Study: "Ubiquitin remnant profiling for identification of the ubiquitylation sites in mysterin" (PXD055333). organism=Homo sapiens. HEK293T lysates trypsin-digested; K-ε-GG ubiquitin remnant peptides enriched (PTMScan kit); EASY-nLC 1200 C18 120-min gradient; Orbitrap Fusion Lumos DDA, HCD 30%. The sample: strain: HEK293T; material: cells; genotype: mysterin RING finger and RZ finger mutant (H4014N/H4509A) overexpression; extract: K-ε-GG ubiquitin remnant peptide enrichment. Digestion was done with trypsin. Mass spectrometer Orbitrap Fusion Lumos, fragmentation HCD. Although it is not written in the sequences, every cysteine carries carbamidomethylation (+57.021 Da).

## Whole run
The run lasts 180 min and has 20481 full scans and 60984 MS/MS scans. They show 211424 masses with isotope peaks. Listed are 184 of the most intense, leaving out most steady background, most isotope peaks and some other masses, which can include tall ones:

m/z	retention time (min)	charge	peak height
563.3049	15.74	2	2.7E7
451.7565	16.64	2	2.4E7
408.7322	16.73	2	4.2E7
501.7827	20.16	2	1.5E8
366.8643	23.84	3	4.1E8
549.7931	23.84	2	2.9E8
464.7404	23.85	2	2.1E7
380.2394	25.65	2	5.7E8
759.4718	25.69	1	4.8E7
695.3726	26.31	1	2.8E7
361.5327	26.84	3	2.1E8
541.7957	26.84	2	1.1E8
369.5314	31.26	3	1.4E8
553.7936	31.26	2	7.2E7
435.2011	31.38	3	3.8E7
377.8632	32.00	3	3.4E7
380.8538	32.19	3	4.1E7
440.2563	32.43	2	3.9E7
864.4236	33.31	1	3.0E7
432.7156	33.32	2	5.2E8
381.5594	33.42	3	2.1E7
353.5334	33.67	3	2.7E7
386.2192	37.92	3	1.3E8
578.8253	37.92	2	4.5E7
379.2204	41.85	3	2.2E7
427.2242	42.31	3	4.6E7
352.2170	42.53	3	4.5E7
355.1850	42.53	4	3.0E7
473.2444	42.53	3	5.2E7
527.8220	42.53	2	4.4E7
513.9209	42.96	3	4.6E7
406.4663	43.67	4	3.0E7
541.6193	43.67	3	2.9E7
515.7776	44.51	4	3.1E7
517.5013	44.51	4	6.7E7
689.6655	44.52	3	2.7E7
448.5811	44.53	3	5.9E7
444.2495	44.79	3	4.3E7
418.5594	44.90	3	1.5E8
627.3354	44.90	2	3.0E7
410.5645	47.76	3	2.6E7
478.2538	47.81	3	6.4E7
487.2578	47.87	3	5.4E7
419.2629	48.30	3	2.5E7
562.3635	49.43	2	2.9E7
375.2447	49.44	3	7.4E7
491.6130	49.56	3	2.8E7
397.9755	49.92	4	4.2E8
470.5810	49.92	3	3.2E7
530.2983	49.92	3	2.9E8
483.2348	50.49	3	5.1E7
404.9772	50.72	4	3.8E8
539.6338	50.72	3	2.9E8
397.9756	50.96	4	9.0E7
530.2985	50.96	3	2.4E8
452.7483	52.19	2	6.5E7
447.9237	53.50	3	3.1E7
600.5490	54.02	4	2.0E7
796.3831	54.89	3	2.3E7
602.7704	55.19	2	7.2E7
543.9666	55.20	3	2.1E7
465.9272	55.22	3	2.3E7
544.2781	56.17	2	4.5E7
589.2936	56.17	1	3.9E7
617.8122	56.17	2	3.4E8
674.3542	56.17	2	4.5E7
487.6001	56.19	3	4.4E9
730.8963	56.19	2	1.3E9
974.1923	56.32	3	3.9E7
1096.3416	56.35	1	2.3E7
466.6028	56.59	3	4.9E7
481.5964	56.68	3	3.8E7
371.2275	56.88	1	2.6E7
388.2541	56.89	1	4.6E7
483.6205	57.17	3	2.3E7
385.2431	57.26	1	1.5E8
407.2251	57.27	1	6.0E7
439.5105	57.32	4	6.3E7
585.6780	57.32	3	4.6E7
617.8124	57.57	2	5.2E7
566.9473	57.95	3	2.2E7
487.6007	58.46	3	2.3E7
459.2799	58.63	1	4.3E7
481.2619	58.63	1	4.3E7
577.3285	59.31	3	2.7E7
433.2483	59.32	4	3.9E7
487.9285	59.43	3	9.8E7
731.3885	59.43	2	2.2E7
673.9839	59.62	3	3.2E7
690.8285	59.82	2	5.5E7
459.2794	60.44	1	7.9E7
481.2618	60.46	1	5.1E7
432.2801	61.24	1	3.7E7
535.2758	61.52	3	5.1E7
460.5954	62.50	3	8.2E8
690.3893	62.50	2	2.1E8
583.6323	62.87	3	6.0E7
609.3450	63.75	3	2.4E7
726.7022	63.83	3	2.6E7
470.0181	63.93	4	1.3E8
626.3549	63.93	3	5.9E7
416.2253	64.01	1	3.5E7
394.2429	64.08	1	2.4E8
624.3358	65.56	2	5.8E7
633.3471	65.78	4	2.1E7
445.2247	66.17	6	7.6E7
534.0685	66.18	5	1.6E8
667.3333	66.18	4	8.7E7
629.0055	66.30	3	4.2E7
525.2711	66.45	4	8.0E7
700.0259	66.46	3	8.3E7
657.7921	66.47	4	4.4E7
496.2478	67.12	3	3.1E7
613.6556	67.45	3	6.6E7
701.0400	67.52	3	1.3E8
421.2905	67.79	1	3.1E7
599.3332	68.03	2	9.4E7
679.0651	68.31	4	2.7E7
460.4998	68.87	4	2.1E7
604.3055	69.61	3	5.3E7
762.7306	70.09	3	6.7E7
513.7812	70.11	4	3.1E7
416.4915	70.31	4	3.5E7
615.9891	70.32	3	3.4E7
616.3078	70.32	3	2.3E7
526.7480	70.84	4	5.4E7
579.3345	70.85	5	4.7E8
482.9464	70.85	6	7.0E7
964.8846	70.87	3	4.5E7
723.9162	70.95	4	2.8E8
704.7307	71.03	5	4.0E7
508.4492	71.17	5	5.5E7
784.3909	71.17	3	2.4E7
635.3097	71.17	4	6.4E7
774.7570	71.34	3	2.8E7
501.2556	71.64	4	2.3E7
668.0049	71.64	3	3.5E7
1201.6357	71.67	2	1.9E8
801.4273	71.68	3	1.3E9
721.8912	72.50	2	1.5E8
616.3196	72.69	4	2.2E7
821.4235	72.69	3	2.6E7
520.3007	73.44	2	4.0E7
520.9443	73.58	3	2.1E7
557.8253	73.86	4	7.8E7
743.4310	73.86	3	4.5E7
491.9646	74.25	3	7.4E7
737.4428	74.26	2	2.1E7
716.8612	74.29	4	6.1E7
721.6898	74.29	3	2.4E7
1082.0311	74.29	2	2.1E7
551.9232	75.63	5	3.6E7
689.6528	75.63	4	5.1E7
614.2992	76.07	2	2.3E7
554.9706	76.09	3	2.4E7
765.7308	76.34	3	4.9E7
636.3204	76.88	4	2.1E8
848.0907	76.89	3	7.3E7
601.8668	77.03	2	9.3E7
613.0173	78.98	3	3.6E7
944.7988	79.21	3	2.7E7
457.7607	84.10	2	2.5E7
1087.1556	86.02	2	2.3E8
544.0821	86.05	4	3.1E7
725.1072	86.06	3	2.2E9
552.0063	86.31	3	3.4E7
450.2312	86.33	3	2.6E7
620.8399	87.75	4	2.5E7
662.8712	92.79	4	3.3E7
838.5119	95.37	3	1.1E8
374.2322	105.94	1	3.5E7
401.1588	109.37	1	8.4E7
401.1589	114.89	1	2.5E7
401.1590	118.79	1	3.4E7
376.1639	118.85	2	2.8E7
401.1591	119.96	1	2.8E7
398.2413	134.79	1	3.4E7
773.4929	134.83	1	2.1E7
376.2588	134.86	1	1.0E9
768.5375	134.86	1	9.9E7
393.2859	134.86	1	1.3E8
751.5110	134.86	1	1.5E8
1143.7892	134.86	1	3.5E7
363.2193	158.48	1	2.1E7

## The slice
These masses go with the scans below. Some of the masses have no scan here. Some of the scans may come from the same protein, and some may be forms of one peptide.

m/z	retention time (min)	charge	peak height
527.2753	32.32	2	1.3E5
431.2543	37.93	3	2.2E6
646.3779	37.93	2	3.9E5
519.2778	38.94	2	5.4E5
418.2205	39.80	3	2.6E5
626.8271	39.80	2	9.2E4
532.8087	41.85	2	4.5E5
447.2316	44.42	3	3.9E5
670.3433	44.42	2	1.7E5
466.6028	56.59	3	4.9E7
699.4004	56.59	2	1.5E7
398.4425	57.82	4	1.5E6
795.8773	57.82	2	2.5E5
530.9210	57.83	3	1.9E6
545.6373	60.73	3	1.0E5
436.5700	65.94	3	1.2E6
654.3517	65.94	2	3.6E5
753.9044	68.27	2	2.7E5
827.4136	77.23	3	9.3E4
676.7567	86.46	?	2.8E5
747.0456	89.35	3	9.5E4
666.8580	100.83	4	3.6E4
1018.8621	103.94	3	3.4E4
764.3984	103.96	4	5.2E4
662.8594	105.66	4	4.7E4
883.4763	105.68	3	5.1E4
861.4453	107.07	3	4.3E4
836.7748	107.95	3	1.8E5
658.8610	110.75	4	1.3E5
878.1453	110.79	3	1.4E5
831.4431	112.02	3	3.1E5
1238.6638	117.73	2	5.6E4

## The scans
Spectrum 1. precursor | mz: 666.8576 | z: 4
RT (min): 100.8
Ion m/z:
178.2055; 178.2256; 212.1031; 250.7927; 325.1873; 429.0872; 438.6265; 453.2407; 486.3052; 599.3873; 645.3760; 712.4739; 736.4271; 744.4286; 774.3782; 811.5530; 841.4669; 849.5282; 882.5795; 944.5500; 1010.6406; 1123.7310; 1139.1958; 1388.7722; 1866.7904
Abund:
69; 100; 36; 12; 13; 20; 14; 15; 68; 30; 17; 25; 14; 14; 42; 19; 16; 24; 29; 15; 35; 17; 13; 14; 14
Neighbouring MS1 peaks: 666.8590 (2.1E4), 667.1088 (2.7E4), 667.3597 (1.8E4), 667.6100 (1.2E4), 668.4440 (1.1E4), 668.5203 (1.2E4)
Putative IDs:
* RVM(ox)EELPLM(ox)LLSEFSLVDK(gg)LR: 60%
Protein: E3 ubiquitin-protein ligase RNF213 (RNF213, Q63HN8), if the peptide is right
Peak assignments:
  645.38 y4
  744.43 y5
  944.55 y7
  774.38 b6

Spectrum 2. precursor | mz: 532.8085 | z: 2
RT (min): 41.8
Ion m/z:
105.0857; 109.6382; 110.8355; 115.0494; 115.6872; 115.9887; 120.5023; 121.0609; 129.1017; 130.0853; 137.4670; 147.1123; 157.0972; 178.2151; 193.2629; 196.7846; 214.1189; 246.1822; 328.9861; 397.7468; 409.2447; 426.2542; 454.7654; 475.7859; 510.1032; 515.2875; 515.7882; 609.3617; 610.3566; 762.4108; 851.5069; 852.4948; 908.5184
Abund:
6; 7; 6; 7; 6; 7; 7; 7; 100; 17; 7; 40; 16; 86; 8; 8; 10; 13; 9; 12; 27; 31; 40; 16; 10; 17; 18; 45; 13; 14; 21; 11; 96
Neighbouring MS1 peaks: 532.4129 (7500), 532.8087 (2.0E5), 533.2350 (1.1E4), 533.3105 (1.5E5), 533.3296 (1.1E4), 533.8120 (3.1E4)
Putative IDs:
* GVGK(gg)SLYVK: 99%
Protein: E3 ubiquitin-protein ligase RNF213 (RNF213, Q63HN8)
Peak assignments:
  147.11 y1
  246.18 y2
  409.24 y3
  609.36 y5
  851.51 y6
  426.25 y6²⁺
  908.52 y7
  454.77 y7²⁺
  157.10 b2
  214.12 b3
  130.09 y1-NH3
  129.10 a2

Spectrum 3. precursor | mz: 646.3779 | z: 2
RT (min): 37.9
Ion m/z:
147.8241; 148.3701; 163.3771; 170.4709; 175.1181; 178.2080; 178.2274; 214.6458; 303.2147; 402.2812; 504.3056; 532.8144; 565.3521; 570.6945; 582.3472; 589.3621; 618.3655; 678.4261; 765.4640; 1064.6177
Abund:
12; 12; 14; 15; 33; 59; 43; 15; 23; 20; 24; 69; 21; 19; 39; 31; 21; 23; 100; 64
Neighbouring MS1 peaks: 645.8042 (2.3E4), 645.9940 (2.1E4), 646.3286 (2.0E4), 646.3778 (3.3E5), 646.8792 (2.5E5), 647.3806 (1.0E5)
Putative IDs:
* AGVGK(gg)SLYVKR: 99%
Protein: E3 ubiquitin-protein ligase RNF213 (RNF213, Q63HN8)
Peak assignments:
  175.12 y1
  303.21 y2
  402.28 y3
  565.35 y4
  678.43 y5
  765.46 y6
  504.31 y7²⁺
  1064.62 y8
  532.81 y8²⁺
  582.35 y9²⁺

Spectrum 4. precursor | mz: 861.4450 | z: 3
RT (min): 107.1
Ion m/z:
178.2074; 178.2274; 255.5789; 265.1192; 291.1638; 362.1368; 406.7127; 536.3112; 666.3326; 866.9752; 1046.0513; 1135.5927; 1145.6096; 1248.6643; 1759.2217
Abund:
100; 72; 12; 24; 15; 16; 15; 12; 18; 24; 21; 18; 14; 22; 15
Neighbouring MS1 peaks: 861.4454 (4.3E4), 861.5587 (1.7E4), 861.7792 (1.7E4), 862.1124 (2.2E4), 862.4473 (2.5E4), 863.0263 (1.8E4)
Putative IDs:
* EYSLEEVK(gg)ELLNK(gg)LMLMSGK: 25%
Protein: E3 ubiquitin-protein ligase RNF213 (RNF213, Q63HN8), if the peptide is right
Peak assignments:
  291.16 y3
  666.33 y6
  1135.59 y9
  1248.66 y10
  866.98 y13²⁺
  1145.61 y18²⁺
  362.14 b3-H2O
  265.12 a2

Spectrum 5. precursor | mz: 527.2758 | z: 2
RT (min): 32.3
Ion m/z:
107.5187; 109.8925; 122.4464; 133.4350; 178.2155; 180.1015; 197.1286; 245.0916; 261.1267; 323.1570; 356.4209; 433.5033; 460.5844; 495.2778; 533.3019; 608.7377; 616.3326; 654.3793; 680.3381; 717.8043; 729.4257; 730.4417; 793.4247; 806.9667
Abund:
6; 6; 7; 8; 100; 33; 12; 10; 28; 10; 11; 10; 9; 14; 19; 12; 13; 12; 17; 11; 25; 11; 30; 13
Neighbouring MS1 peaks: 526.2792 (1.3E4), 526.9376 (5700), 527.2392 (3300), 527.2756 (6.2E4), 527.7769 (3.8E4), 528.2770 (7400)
Putative IDs:
* LM(ox)LM(ox)SGK(gg)K: 70%
* LM(ox)LM(ox)SGKK(gg): 20%
The peaks do not settle the modification site.
Protein: E3 ubiquitin-protein ligase RNF213 (RNF213, Q63HN8)
Peak assignments, assuming the first:
  533.30 y4
  680.34 y5
  793.42 y6
  261.13 b2
  729.43 y6-CH4SO
  197.13 b2-CH4SO
  495.28 p-CH4SO²⁺

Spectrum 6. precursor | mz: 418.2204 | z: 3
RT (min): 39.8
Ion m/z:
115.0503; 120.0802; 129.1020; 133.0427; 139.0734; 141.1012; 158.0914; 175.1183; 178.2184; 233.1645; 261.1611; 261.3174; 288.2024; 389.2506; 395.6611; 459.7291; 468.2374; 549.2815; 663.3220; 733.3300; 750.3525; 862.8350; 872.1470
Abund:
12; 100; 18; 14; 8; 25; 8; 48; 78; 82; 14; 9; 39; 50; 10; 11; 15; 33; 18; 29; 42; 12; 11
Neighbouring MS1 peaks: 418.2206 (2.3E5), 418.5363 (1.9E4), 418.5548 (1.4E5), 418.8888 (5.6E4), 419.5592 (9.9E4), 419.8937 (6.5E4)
Putative IDs:
* FIK(gg)SNCTLR: 99%
Protein: E3 ubiquitin-protein ligase RNF213 (RNF213, Q63HN8)
Peak assignments:
  175.12 y1
  288.20 y2
  389.25 y3
  549.28 y4
  663.32 y5
  750.35 y6
  261.16 b2
  158.09 y1-NH3
  733.33 y6-NH3
  233.16 a2
  120.08 imm F
  133.04 imm C(cam)

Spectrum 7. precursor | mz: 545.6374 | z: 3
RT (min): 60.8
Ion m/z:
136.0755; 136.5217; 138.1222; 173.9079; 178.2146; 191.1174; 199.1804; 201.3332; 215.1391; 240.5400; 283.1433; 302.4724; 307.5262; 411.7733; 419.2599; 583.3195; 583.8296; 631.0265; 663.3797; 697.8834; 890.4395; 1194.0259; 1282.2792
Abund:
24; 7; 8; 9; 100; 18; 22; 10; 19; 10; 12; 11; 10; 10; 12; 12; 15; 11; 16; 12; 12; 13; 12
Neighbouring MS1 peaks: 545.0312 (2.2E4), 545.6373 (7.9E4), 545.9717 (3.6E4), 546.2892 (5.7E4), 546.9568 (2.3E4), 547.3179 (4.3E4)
Putative IDs:
* ELLNK(gg)LM(ox)LMSGKK: 85%
Protein: E3 ubiquitin-protein ligase RNF213 (RNF213, Q63HN8)
Peak assignments:
  419.26 y4
  663.38 y6
  583.32 y9²⁺
  215.14 a2

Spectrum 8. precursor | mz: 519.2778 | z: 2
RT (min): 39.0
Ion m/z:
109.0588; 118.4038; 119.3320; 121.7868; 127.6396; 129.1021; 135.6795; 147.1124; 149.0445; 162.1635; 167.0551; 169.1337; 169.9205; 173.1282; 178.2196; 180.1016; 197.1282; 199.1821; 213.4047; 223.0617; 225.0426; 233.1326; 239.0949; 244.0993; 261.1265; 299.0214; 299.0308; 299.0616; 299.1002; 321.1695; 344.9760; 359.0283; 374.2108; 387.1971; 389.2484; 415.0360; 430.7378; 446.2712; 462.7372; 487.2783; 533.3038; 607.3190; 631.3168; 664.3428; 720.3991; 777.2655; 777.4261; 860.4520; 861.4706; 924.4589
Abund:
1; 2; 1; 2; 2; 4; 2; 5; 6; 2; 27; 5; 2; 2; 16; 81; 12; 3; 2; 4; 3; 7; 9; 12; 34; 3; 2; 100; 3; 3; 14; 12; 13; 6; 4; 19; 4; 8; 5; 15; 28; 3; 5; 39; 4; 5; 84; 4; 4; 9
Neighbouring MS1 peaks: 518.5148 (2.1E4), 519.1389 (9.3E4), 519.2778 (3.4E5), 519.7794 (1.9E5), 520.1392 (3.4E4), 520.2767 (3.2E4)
Putative IDs:
* LM(ox)LMSGK(gg)K: 99%
Protein: E3 ubiquitin-protein ligase RNF213 (RNF213, Q63HN8)
Peak assignments:
  147.11 y1
  389.25 y2
  446.27 y3
  533.30 y4
  664.34 y5
  777.43 y6
  924.46 y7
  462.74 y7²⁺
  261.13 b2
  374.21 b3
  129.10 y1-H2O
  430.74 y7-CH4SO²⁺
  197.13 b2-CH4SO
  233.13 a2
  487.28 p-CH4SO²⁺
  387.20 int SGK(gg)

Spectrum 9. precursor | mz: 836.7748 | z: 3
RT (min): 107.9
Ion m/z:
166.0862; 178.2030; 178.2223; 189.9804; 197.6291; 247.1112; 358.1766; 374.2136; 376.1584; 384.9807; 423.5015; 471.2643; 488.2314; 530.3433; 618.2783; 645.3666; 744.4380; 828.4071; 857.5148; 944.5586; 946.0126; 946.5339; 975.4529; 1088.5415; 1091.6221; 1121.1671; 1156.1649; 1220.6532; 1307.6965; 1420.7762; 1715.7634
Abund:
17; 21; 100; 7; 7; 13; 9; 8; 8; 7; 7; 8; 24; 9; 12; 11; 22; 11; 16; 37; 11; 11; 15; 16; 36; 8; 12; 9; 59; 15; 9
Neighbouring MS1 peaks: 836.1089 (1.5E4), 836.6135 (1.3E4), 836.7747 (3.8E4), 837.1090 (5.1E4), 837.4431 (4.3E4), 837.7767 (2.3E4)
Putative IDs:
* VM(ox)EELPLM(ox)LLSEFSLVDK(gg)LR: 99%
Protein: E3 ubiquitin-protein ligase RNF213 (RNF213, Q63HN8)
Peak assignments:
  530.34 y3
  645.37 y4
  744.44 y5
  857.51 y6
  944.56 y7
  1091.62 y8
  1220.65 y9
  1307.70 y10
  1420.78 y11
  946.01 y15²⁺
  247.11 b2
  376.16 b3
  618.28 b5
  828.41 b7
  975.45 b8
  1088.54 b9
  358.18 int PLM(ox)
  374.21 int LM(ox)L
  471.26 int LPLM(ox)

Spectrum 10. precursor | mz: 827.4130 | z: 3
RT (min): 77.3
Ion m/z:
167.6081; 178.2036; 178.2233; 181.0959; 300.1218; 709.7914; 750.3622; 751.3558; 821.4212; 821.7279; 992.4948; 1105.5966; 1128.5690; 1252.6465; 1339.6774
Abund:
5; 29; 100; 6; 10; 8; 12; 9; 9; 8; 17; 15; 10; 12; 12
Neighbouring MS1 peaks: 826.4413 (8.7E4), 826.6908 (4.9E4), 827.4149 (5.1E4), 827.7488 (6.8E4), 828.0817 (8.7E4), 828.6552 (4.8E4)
Putative IDs:
* QPPSDAALTM(ox)LSFIK(gg)SNCTLR: 90%
Protein: E3 ubiquitin-protein ligase RNF213 (RNF213, Q63HN8)
Peak assignments:
  750.36 y6
  992.49 y7
  1252.65 y9
  1339.68 y10
  300.12 int PSD

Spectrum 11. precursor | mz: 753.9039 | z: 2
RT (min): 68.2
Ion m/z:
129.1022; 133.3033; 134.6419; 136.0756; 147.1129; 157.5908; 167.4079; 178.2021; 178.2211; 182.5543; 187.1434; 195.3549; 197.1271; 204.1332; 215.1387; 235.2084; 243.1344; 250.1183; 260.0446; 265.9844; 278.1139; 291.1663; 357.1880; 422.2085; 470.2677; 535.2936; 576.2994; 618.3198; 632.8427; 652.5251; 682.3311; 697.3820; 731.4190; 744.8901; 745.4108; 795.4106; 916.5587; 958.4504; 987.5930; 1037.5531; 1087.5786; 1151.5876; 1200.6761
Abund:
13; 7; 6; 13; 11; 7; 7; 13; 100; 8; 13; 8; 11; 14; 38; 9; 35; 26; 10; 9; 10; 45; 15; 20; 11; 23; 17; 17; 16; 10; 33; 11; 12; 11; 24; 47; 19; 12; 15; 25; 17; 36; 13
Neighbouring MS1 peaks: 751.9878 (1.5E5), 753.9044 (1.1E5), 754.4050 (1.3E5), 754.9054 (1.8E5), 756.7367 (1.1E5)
Putative IDs:
* ELLNK(gg)LM(ox)LMSGK: 99%
Protein: E3 ubiquitin-protein ligase RNF213 (RNF213, Q63HN8)
Peak assignments:
  147.11 y1
  204.13 y2
  291.17 y3
  422.21 y4
  535.29 y5
  682.33 y6
  795.41 y7
  1037.55 y8
  1151.59 y9
  576.30 y9²⁺
  632.84 y10²⁺
  243.13 b2
  470.27 b4
  129.10 y1-H2O
  1200.68 y10-CH4SO
  215.14 a2
  744.89 p-H2O²⁺
  357.19 int NK(gg)

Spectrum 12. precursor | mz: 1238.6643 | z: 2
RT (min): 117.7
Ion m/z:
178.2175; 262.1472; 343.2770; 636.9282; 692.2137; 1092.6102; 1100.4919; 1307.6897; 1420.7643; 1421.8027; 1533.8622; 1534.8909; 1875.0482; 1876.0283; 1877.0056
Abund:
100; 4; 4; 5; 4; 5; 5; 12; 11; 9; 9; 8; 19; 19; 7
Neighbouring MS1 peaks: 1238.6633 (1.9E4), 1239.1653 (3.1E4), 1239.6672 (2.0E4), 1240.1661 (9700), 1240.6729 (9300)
Putative IDs:
* VMEELPLMLLSEFSLVDK(gg)LR: 60%
Protein: E3 ubiquitin-protein ligase RNF213 (RNF213, Q63HN8), if the peptide is right
Peak assignments:
  1307.69 y10
  1420.76 y11
  1533.86 y12
  1875.05 y15

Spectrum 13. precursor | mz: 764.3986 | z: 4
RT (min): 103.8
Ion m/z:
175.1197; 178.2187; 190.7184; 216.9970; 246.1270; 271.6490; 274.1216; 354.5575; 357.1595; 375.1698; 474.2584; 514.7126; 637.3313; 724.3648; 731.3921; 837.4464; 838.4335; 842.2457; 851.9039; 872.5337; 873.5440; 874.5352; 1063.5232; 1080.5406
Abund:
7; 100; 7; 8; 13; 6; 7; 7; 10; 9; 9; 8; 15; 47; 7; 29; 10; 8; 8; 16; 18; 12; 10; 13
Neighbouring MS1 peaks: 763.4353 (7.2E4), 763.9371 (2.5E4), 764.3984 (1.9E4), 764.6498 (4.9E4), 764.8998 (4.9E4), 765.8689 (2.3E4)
Putative IDs:
* CLTLGSLGHK(gg)VYSLLFADQLSYEVAR: 90%
Protein: E3 ubiquitin-protein ligase RNF213 (RNF213, Q63HN8)
Peak assignments:
  175.12 y1
  637.33 y5
  724.36 y6
  837.45 y7
  1080.54 y9
  274.12 b2
  375.17 b3
  357.16 b3-H2O
  246.13 a2

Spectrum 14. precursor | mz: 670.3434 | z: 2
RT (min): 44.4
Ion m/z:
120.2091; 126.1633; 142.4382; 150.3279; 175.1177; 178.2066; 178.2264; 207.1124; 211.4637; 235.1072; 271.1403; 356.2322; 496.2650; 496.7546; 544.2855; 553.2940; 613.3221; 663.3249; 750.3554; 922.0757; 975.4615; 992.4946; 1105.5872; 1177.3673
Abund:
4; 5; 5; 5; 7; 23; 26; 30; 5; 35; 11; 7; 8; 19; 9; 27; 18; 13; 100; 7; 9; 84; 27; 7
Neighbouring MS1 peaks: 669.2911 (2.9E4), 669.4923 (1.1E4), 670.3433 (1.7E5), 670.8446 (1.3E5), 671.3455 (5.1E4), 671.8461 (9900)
Compared with scan 6, this peptide measures about 87.03 Da heavier. Recurring here: scan 6's y1, y5 and y6.
Putative IDs:
* SFIK(gg)SNCTLR: 99%
Protein: E3 ubiquitin-protein ligase RNF213 (RNF213, Q63HN8)
Peak assignments:
  175.12 y1
  663.32 y5
  750.36 y6
  992.49 y7
  496.75 y7²⁺
  1105.59 y8
  553.29 y8²⁺
  235.11 b2
  975.46 y7-NH3
  544.29 y8-H2O²⁺
  207.11 a2
  356.23 int IK(gg)

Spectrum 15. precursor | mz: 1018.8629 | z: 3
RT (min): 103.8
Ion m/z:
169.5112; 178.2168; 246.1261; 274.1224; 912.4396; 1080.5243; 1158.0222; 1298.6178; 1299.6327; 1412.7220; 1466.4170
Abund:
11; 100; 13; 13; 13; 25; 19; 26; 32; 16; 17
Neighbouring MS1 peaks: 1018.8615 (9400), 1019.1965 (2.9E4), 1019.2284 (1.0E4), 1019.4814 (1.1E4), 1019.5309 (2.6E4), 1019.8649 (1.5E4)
Putative IDs:
* CLTLGSLGHK(gg)VYSLLFADQLSYEVAR: 60%
Protein: E3 ubiquitin-protein ligase RNF213 (RNF213, Q63HN8), if the peptide is right
Peak assignments:
  1080.52 y9
  1298.62 y11
  274.12 b2
  246.13 a2

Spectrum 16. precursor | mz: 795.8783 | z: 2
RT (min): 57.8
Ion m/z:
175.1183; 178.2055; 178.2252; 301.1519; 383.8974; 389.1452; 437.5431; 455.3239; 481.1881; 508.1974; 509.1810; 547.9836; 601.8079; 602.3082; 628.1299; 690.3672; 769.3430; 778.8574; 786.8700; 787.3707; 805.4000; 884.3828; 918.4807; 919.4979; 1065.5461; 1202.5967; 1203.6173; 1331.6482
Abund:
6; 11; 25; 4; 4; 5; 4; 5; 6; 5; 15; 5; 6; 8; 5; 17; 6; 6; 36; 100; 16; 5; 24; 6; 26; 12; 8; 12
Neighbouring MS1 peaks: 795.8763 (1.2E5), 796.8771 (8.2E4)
Putative IDs:
* QMEHFLDSWK(gg)R: 99%
Protein: E3 ubiquitin-protein ligase RNF213 (RNF213, Q63HN8)
Peak assignments:
  175.12 y1
  690.37 y4
  805.40 y5
  918.48 y6
  1065.55 y7
  1202.60 y8
  601.81 y8²⁺
  1331.65 y9
  389.15 b3
  508.20 b4-H2O
  509.18 b4-NH3
  769.34 b6-NH3
  786.87 p-H2O²⁺
  787.37 p-NH3²⁺
  602.31 y8²⁺ 13C

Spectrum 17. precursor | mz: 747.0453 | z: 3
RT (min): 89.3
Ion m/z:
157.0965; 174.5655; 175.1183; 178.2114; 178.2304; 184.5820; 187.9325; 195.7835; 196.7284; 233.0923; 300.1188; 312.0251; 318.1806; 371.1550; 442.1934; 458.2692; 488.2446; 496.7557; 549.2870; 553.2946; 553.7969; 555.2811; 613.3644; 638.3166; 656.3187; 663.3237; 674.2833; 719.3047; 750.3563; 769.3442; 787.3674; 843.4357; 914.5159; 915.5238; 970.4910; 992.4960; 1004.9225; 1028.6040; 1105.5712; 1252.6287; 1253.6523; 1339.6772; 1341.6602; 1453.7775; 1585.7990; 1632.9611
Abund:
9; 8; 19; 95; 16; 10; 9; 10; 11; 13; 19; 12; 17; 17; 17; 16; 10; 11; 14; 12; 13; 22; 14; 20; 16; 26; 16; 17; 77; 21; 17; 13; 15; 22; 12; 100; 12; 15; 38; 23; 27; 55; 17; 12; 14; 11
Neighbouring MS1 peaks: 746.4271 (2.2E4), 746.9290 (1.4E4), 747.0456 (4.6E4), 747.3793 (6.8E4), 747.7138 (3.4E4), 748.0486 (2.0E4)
Against scan 14, the neutral mass is about 899.44 Da heavier. Recurring here: that scan's y1, y5, y6, y7, y7²⁺, y8 and y8²⁺.
Putative IDs:
* PSDAALTMLSFIK(gg)SNCTLR: 99%
Protein: E3 ubiquitin-protein ligase RNF213 (RNF213, Q63HN8)
Peak assignments:
  175.12 y1
  549.29 y4
  663.32 y5
  750.36 y6
  992.50 y7
  496.76 y7²⁺
  1105.57 y8
  553.29 y8²⁺
  1252.63 y9
  1339.68 y10
  970.49 y16²⁺
  300.12 b3
  371.16 b4
  442.19 b5
  555.28 b6
  656.32 b7
  787.37 b8
  488.24 y7-NH3²⁺
  638.32 b7-H2O
  769.34 b8-H2O
  157.10 a2
  553.80 y8²⁺ 13C

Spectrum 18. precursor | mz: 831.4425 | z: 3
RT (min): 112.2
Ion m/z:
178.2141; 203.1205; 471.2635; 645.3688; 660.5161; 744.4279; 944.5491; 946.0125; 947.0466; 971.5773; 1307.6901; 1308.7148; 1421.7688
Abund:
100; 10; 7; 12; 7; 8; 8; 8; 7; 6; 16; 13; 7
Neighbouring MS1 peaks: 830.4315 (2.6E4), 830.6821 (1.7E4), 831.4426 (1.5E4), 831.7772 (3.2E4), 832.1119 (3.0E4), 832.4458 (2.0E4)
Compared with scan 9, the neutral mass is about 16.00 Da lighter. Shared peaks include scan 9's y4, y5, y7, y10 and y15²⁺.
Putative IDs:
* VMEELPLM(ox)LLSEFSLVDK(gg)LR: 70%
* VM(ox)EELPLMLLSEFSLVDK(gg)LR: 20%
The peaks do not settle the modification site.
Protein: E3 ubiquitin-protein ligase RNF213 (RNF213, Q63HN8)
Peak assignments, assuming the first:
  645.37 y4
  744.43 y5
  944.55 y7
  1307.69 y10
  946.01 y15²⁺
  203.12 a2
  471.26 int LPLM(ox)

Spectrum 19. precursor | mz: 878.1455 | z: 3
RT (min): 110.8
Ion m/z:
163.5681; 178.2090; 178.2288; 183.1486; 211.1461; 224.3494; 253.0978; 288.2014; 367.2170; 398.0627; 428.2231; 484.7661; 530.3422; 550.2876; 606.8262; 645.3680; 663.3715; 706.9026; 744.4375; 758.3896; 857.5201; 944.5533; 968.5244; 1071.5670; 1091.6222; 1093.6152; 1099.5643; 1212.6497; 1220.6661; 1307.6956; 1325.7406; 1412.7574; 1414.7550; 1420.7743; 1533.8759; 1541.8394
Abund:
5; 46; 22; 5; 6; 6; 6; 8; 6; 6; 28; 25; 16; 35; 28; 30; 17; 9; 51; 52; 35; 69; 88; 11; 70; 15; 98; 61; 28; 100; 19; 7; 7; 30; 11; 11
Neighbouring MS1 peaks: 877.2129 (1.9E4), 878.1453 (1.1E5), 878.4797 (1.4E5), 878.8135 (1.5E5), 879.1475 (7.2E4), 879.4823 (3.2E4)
Against scan 9, this peptide measures about 124.11 Da heavier. Shared peaks include scan 9's y4, y5, y6, y7, y8, y9, y10 and y11. Moved by the same mass: scan 9's b8 to 1099.56 (b9 here), b9 to 1212.65 (b10 here).
Putative IDs:
* RVMEELPLMLLSEFSLVDK(gg)LR: 99%
Protein: E3 ubiquitin-protein ligase RNF213 (RNF213, Q63HN8)
Peak assignments:
  288.20 y2
  530.34 y3
  645.37 y4
  744.44 y5
  857.52 y6
  944.55 y7
  1091.62 y8
  1220.67 y9
  1307.70 y10
  1420.77 y11
  1533.88 y12
  758.39 b6
  428.22 b7²⁺
  968.52 b8
  484.77 b8²⁺
  1099.56 b9
  550.29 b9²⁺
  1212.65 b10
  606.83 b10²⁺
  1325.74 b11
  663.37 b11²⁺
  1412.76 b12
  1071.57 a9
  183.15 int LP-CO
  211.15 int LP

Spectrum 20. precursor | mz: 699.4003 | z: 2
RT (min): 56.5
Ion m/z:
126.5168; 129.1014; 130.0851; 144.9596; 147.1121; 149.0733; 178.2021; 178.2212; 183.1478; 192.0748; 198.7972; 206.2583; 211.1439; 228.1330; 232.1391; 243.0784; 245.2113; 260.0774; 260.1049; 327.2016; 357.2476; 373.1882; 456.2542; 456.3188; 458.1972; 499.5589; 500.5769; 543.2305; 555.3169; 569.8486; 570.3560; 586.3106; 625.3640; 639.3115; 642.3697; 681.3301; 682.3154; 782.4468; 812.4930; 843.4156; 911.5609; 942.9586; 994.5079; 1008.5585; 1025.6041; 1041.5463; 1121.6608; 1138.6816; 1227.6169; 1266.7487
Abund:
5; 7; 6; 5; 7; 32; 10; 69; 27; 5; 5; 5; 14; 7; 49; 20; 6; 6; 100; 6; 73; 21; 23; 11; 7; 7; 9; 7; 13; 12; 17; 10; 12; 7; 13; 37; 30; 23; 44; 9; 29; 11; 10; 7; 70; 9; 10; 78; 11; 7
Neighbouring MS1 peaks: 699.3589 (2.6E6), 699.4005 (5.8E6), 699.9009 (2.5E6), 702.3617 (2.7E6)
Putative IDs:
* MQLNVK(gg)NVPLK: 99%
Protein: E3 ubiquitin-protein ligase RNF213 (RNF213, Q63HN8)
Peak assignments:
  147.11 y1
  357.25 y3
  456.32 y4
  570.36 y5
  812.49 y6
  911.56 y7
  1025.60 y8
  1138.68 y9
  569.85 y9²⁺
  1266.75 y10
  260.10 b2
  373.19 b3
  1041.55 b8
  129.10 y1-H2O
  130.09 y1-NH3
  1121.66 y9-NH3
  625.36 y10-NH3²⁺
  243.08 b2-NH3
  183.15 int PL-CO
  211.14 int PL
  228.13 int LN
  327.20 int LNV
  456.25 int NVK(gg)

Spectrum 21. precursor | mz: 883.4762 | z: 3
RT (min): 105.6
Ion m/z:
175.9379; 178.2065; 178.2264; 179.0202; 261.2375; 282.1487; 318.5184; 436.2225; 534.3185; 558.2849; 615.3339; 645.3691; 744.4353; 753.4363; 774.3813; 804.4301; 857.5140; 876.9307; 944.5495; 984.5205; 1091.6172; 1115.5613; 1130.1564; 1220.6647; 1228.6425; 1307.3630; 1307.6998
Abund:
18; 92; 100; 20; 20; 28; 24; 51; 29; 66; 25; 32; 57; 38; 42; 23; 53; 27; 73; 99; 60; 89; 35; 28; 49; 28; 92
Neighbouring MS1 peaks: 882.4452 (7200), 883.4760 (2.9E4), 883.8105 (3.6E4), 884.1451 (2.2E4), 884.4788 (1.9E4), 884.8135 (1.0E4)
Against scan 19, the neutral mass is about 15.99 Da heavier. Recurring here: scan 19's y4, y5, y6, y7, y8, y9 and y10. Moved by the same mass, divided by the ion's charge: that scan's b6 to 774.38, b7²⁺ to 436.22, b8 to 984.52, b9 to 1115.56, b9²⁺ to 558.28.
Putative IDs:
* RVM(ox)EELPLMLLSEFSLVDK(gg)LR: 99%
Protein: E3 ubiquitin-protein ligase RNF213 (RNF213, Q63HN8)
Peak assignments:
  645.37 y4
  744.44 y5
  857.51 y6
  944.55 y7
  1091.62 y8
  1220.66 y9
  1307.70 y10
  774.38 b6
  436.22 b7²⁺
  984.52 b8
  1115.56 b9
  558.28 b9²⁺
  1228.64 b10

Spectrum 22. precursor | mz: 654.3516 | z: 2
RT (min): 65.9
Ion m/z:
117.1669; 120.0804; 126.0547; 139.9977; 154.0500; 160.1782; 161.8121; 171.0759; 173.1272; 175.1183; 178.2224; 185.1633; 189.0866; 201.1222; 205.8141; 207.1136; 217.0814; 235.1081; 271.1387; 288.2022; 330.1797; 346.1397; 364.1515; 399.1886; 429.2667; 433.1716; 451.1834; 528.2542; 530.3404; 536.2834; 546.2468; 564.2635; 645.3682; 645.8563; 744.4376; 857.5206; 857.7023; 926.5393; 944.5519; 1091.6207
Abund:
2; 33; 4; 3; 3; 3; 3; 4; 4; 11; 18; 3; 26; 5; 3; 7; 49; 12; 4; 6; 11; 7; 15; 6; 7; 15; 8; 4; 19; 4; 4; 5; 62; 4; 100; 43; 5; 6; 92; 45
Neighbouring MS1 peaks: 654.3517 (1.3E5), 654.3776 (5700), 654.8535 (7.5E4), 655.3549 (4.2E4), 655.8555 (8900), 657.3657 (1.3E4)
Against scan 19, this peptide measures about 1324.73 Da lighter. The peaks in common include that scan's y2, y3, y4, y5, y6, y7 and y8.
Putative IDs:
* SEFSLVDK(gg)LR: 99%
Protein: E3 ubiquitin-protein ligase RNF213 (RNF213, Q63HN8)
Peak assignments:
  175.12 y1
  288.20 y2
  530.34 y3
  645.37 y4
  744.44 y5
  857.52 y6
  429.27 y6²⁺
  944.55 y7
  1091.62 y8
  217.08 b2
  364.15 b3
  451.18 b4
  564.26 b5
  926.54 y7-H2O
  346.14 b3-H2O
  433.17 b4-H2O
  189.09 a2
  173.13 int SL-CO
  201.12 int SL
  207.11 int FS-CO
  235.11 int FS
  120.08 imm F

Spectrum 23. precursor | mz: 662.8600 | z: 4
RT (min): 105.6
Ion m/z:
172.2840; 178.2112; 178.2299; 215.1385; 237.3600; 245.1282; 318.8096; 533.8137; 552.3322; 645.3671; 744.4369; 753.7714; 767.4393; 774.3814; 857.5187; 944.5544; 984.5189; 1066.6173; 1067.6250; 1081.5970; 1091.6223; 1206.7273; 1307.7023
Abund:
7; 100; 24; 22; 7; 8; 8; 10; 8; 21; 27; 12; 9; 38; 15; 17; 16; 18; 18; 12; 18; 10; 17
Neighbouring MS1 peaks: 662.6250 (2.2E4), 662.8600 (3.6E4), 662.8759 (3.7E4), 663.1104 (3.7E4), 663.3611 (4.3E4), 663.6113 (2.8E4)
The same neutral mass as scan 21, in a different charge state and at about the same time. Shared peaks include that scan's b6, b8, y4, y5, y6, y7, y8 and y10.
Putative IDs:
* RVM(ox)EELPLMLLSEFSLVDK(gg)LR: 90%
Protein: E3 ubiquitin-protein ligase RNF213 (RNF213, Q63HN8)
Peak assignments:
  645.37 y4
  744.44 y5
  857.52 y6
  944.55 y7
  1091.62 y8
  1307.70 y10
  767.44 y12²⁺
  774.38 b6
  984.52 b8

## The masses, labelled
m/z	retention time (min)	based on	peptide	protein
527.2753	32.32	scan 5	LM(ox)LM(ox)SGK(gg)K (site uncertain)	RNF213
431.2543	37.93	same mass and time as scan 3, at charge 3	AGVGK(gg)SLYVKR	RNF213
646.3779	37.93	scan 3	AGVGK(gg)SLYVKR	RNF213
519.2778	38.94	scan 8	LM(ox)LMSGK(gg)K	RNF213
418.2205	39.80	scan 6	FIK(gg)SNCTLR	RNF213
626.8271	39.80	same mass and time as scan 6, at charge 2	FIK(gg)SNCTLR	RNF213
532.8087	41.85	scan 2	GVGK(gg)SLYVK	RNF213
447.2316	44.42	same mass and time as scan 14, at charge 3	SFIK(gg)SNCTLR	RNF213
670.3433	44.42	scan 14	SFIK(gg)SNCTLR	RNF213
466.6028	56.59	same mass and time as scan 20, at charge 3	MQLNVK(gg)NVPLK	RNF213
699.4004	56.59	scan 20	MQLNVK(gg)NVPLK	RNF213
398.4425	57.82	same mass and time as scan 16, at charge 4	QMEHFLDSWK(gg)R	RNF213
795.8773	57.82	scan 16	QMEHFLDSWK(gg)R	RNF213
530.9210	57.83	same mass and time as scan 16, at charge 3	QMEHFLDSWK(gg)R	RNF213
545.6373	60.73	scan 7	ELLNK(gg)LM(ox)LMSGKK	RNF213
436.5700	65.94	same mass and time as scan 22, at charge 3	SEFSLVDK(gg)LR	RNF213
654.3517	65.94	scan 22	SEFSLVDK(gg)LR	RNF213
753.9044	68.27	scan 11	ELLNK(gg)LM(ox)LMSGK	RNF213
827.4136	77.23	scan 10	QPPSDAALTM(ox)LSFIK(gg)SNCTLR	RNF213
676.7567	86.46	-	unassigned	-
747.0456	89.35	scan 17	PSDAALTMLSFIK(gg)SNCTLR	RNF213
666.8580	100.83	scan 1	RVM(ox)EELPLM(ox)LLSEFSLVDK(gg)LR (uncertain)	RNF213, if the peptide is right
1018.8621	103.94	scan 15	CLTLGSLGHK(gg)VYSLLFADQLSYEVAR (uncertain)	RNF213, if the peptide is right
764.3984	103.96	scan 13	CLTLGSLGHK(gg)VYSLLFADQLSYEVAR	RNF213
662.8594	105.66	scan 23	RVM(ox)EELPLMLLSEFSLVDK(gg)LR	RNF213
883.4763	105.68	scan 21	RVM(ox)EELPLMLLSEFSLVDK(gg)LR	RNF213
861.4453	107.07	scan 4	EYSLEEVK(gg)ELLNK(gg)LMLMSGK (only a guess)	RNF213, if the peptide is right
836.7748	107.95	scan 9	VM(ox)EELPLM(ox)LLSEFSLVDK(gg)LR	RNF213
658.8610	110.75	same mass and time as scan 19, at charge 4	RVMEELPLMLLSEFSLVDK(gg)LR	RNF213
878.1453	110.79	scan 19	RVMEELPLMLLSEFSLVDK(gg)LR	RNF213
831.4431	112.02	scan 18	VMEELPLM(ox)LLSEFSLVDK(gg)LR (site uncertain)	RNF213
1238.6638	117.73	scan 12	VMEELPLMLLSEFSLVDK(gg)LR (uncertain)	RNF213, if the peptide is right

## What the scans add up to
- Scans 2, 3, 5, 6, 7, 8, 9, 10, 11, 13, 14, 16, 17, 18, 19, 20, 21, 22 and 23: 15 peptides of E3 ubiquitin-protein ligase RNF213 (RNF213, Q63HN8). These scans cover residues 1587-1599, 1679-1689, 1719-1739, 1759-1779, 1881-1906, 1994-2004 and 2011-2021 of its 5207 residues. Scans 1, 4, 12 and 15 may belong here too.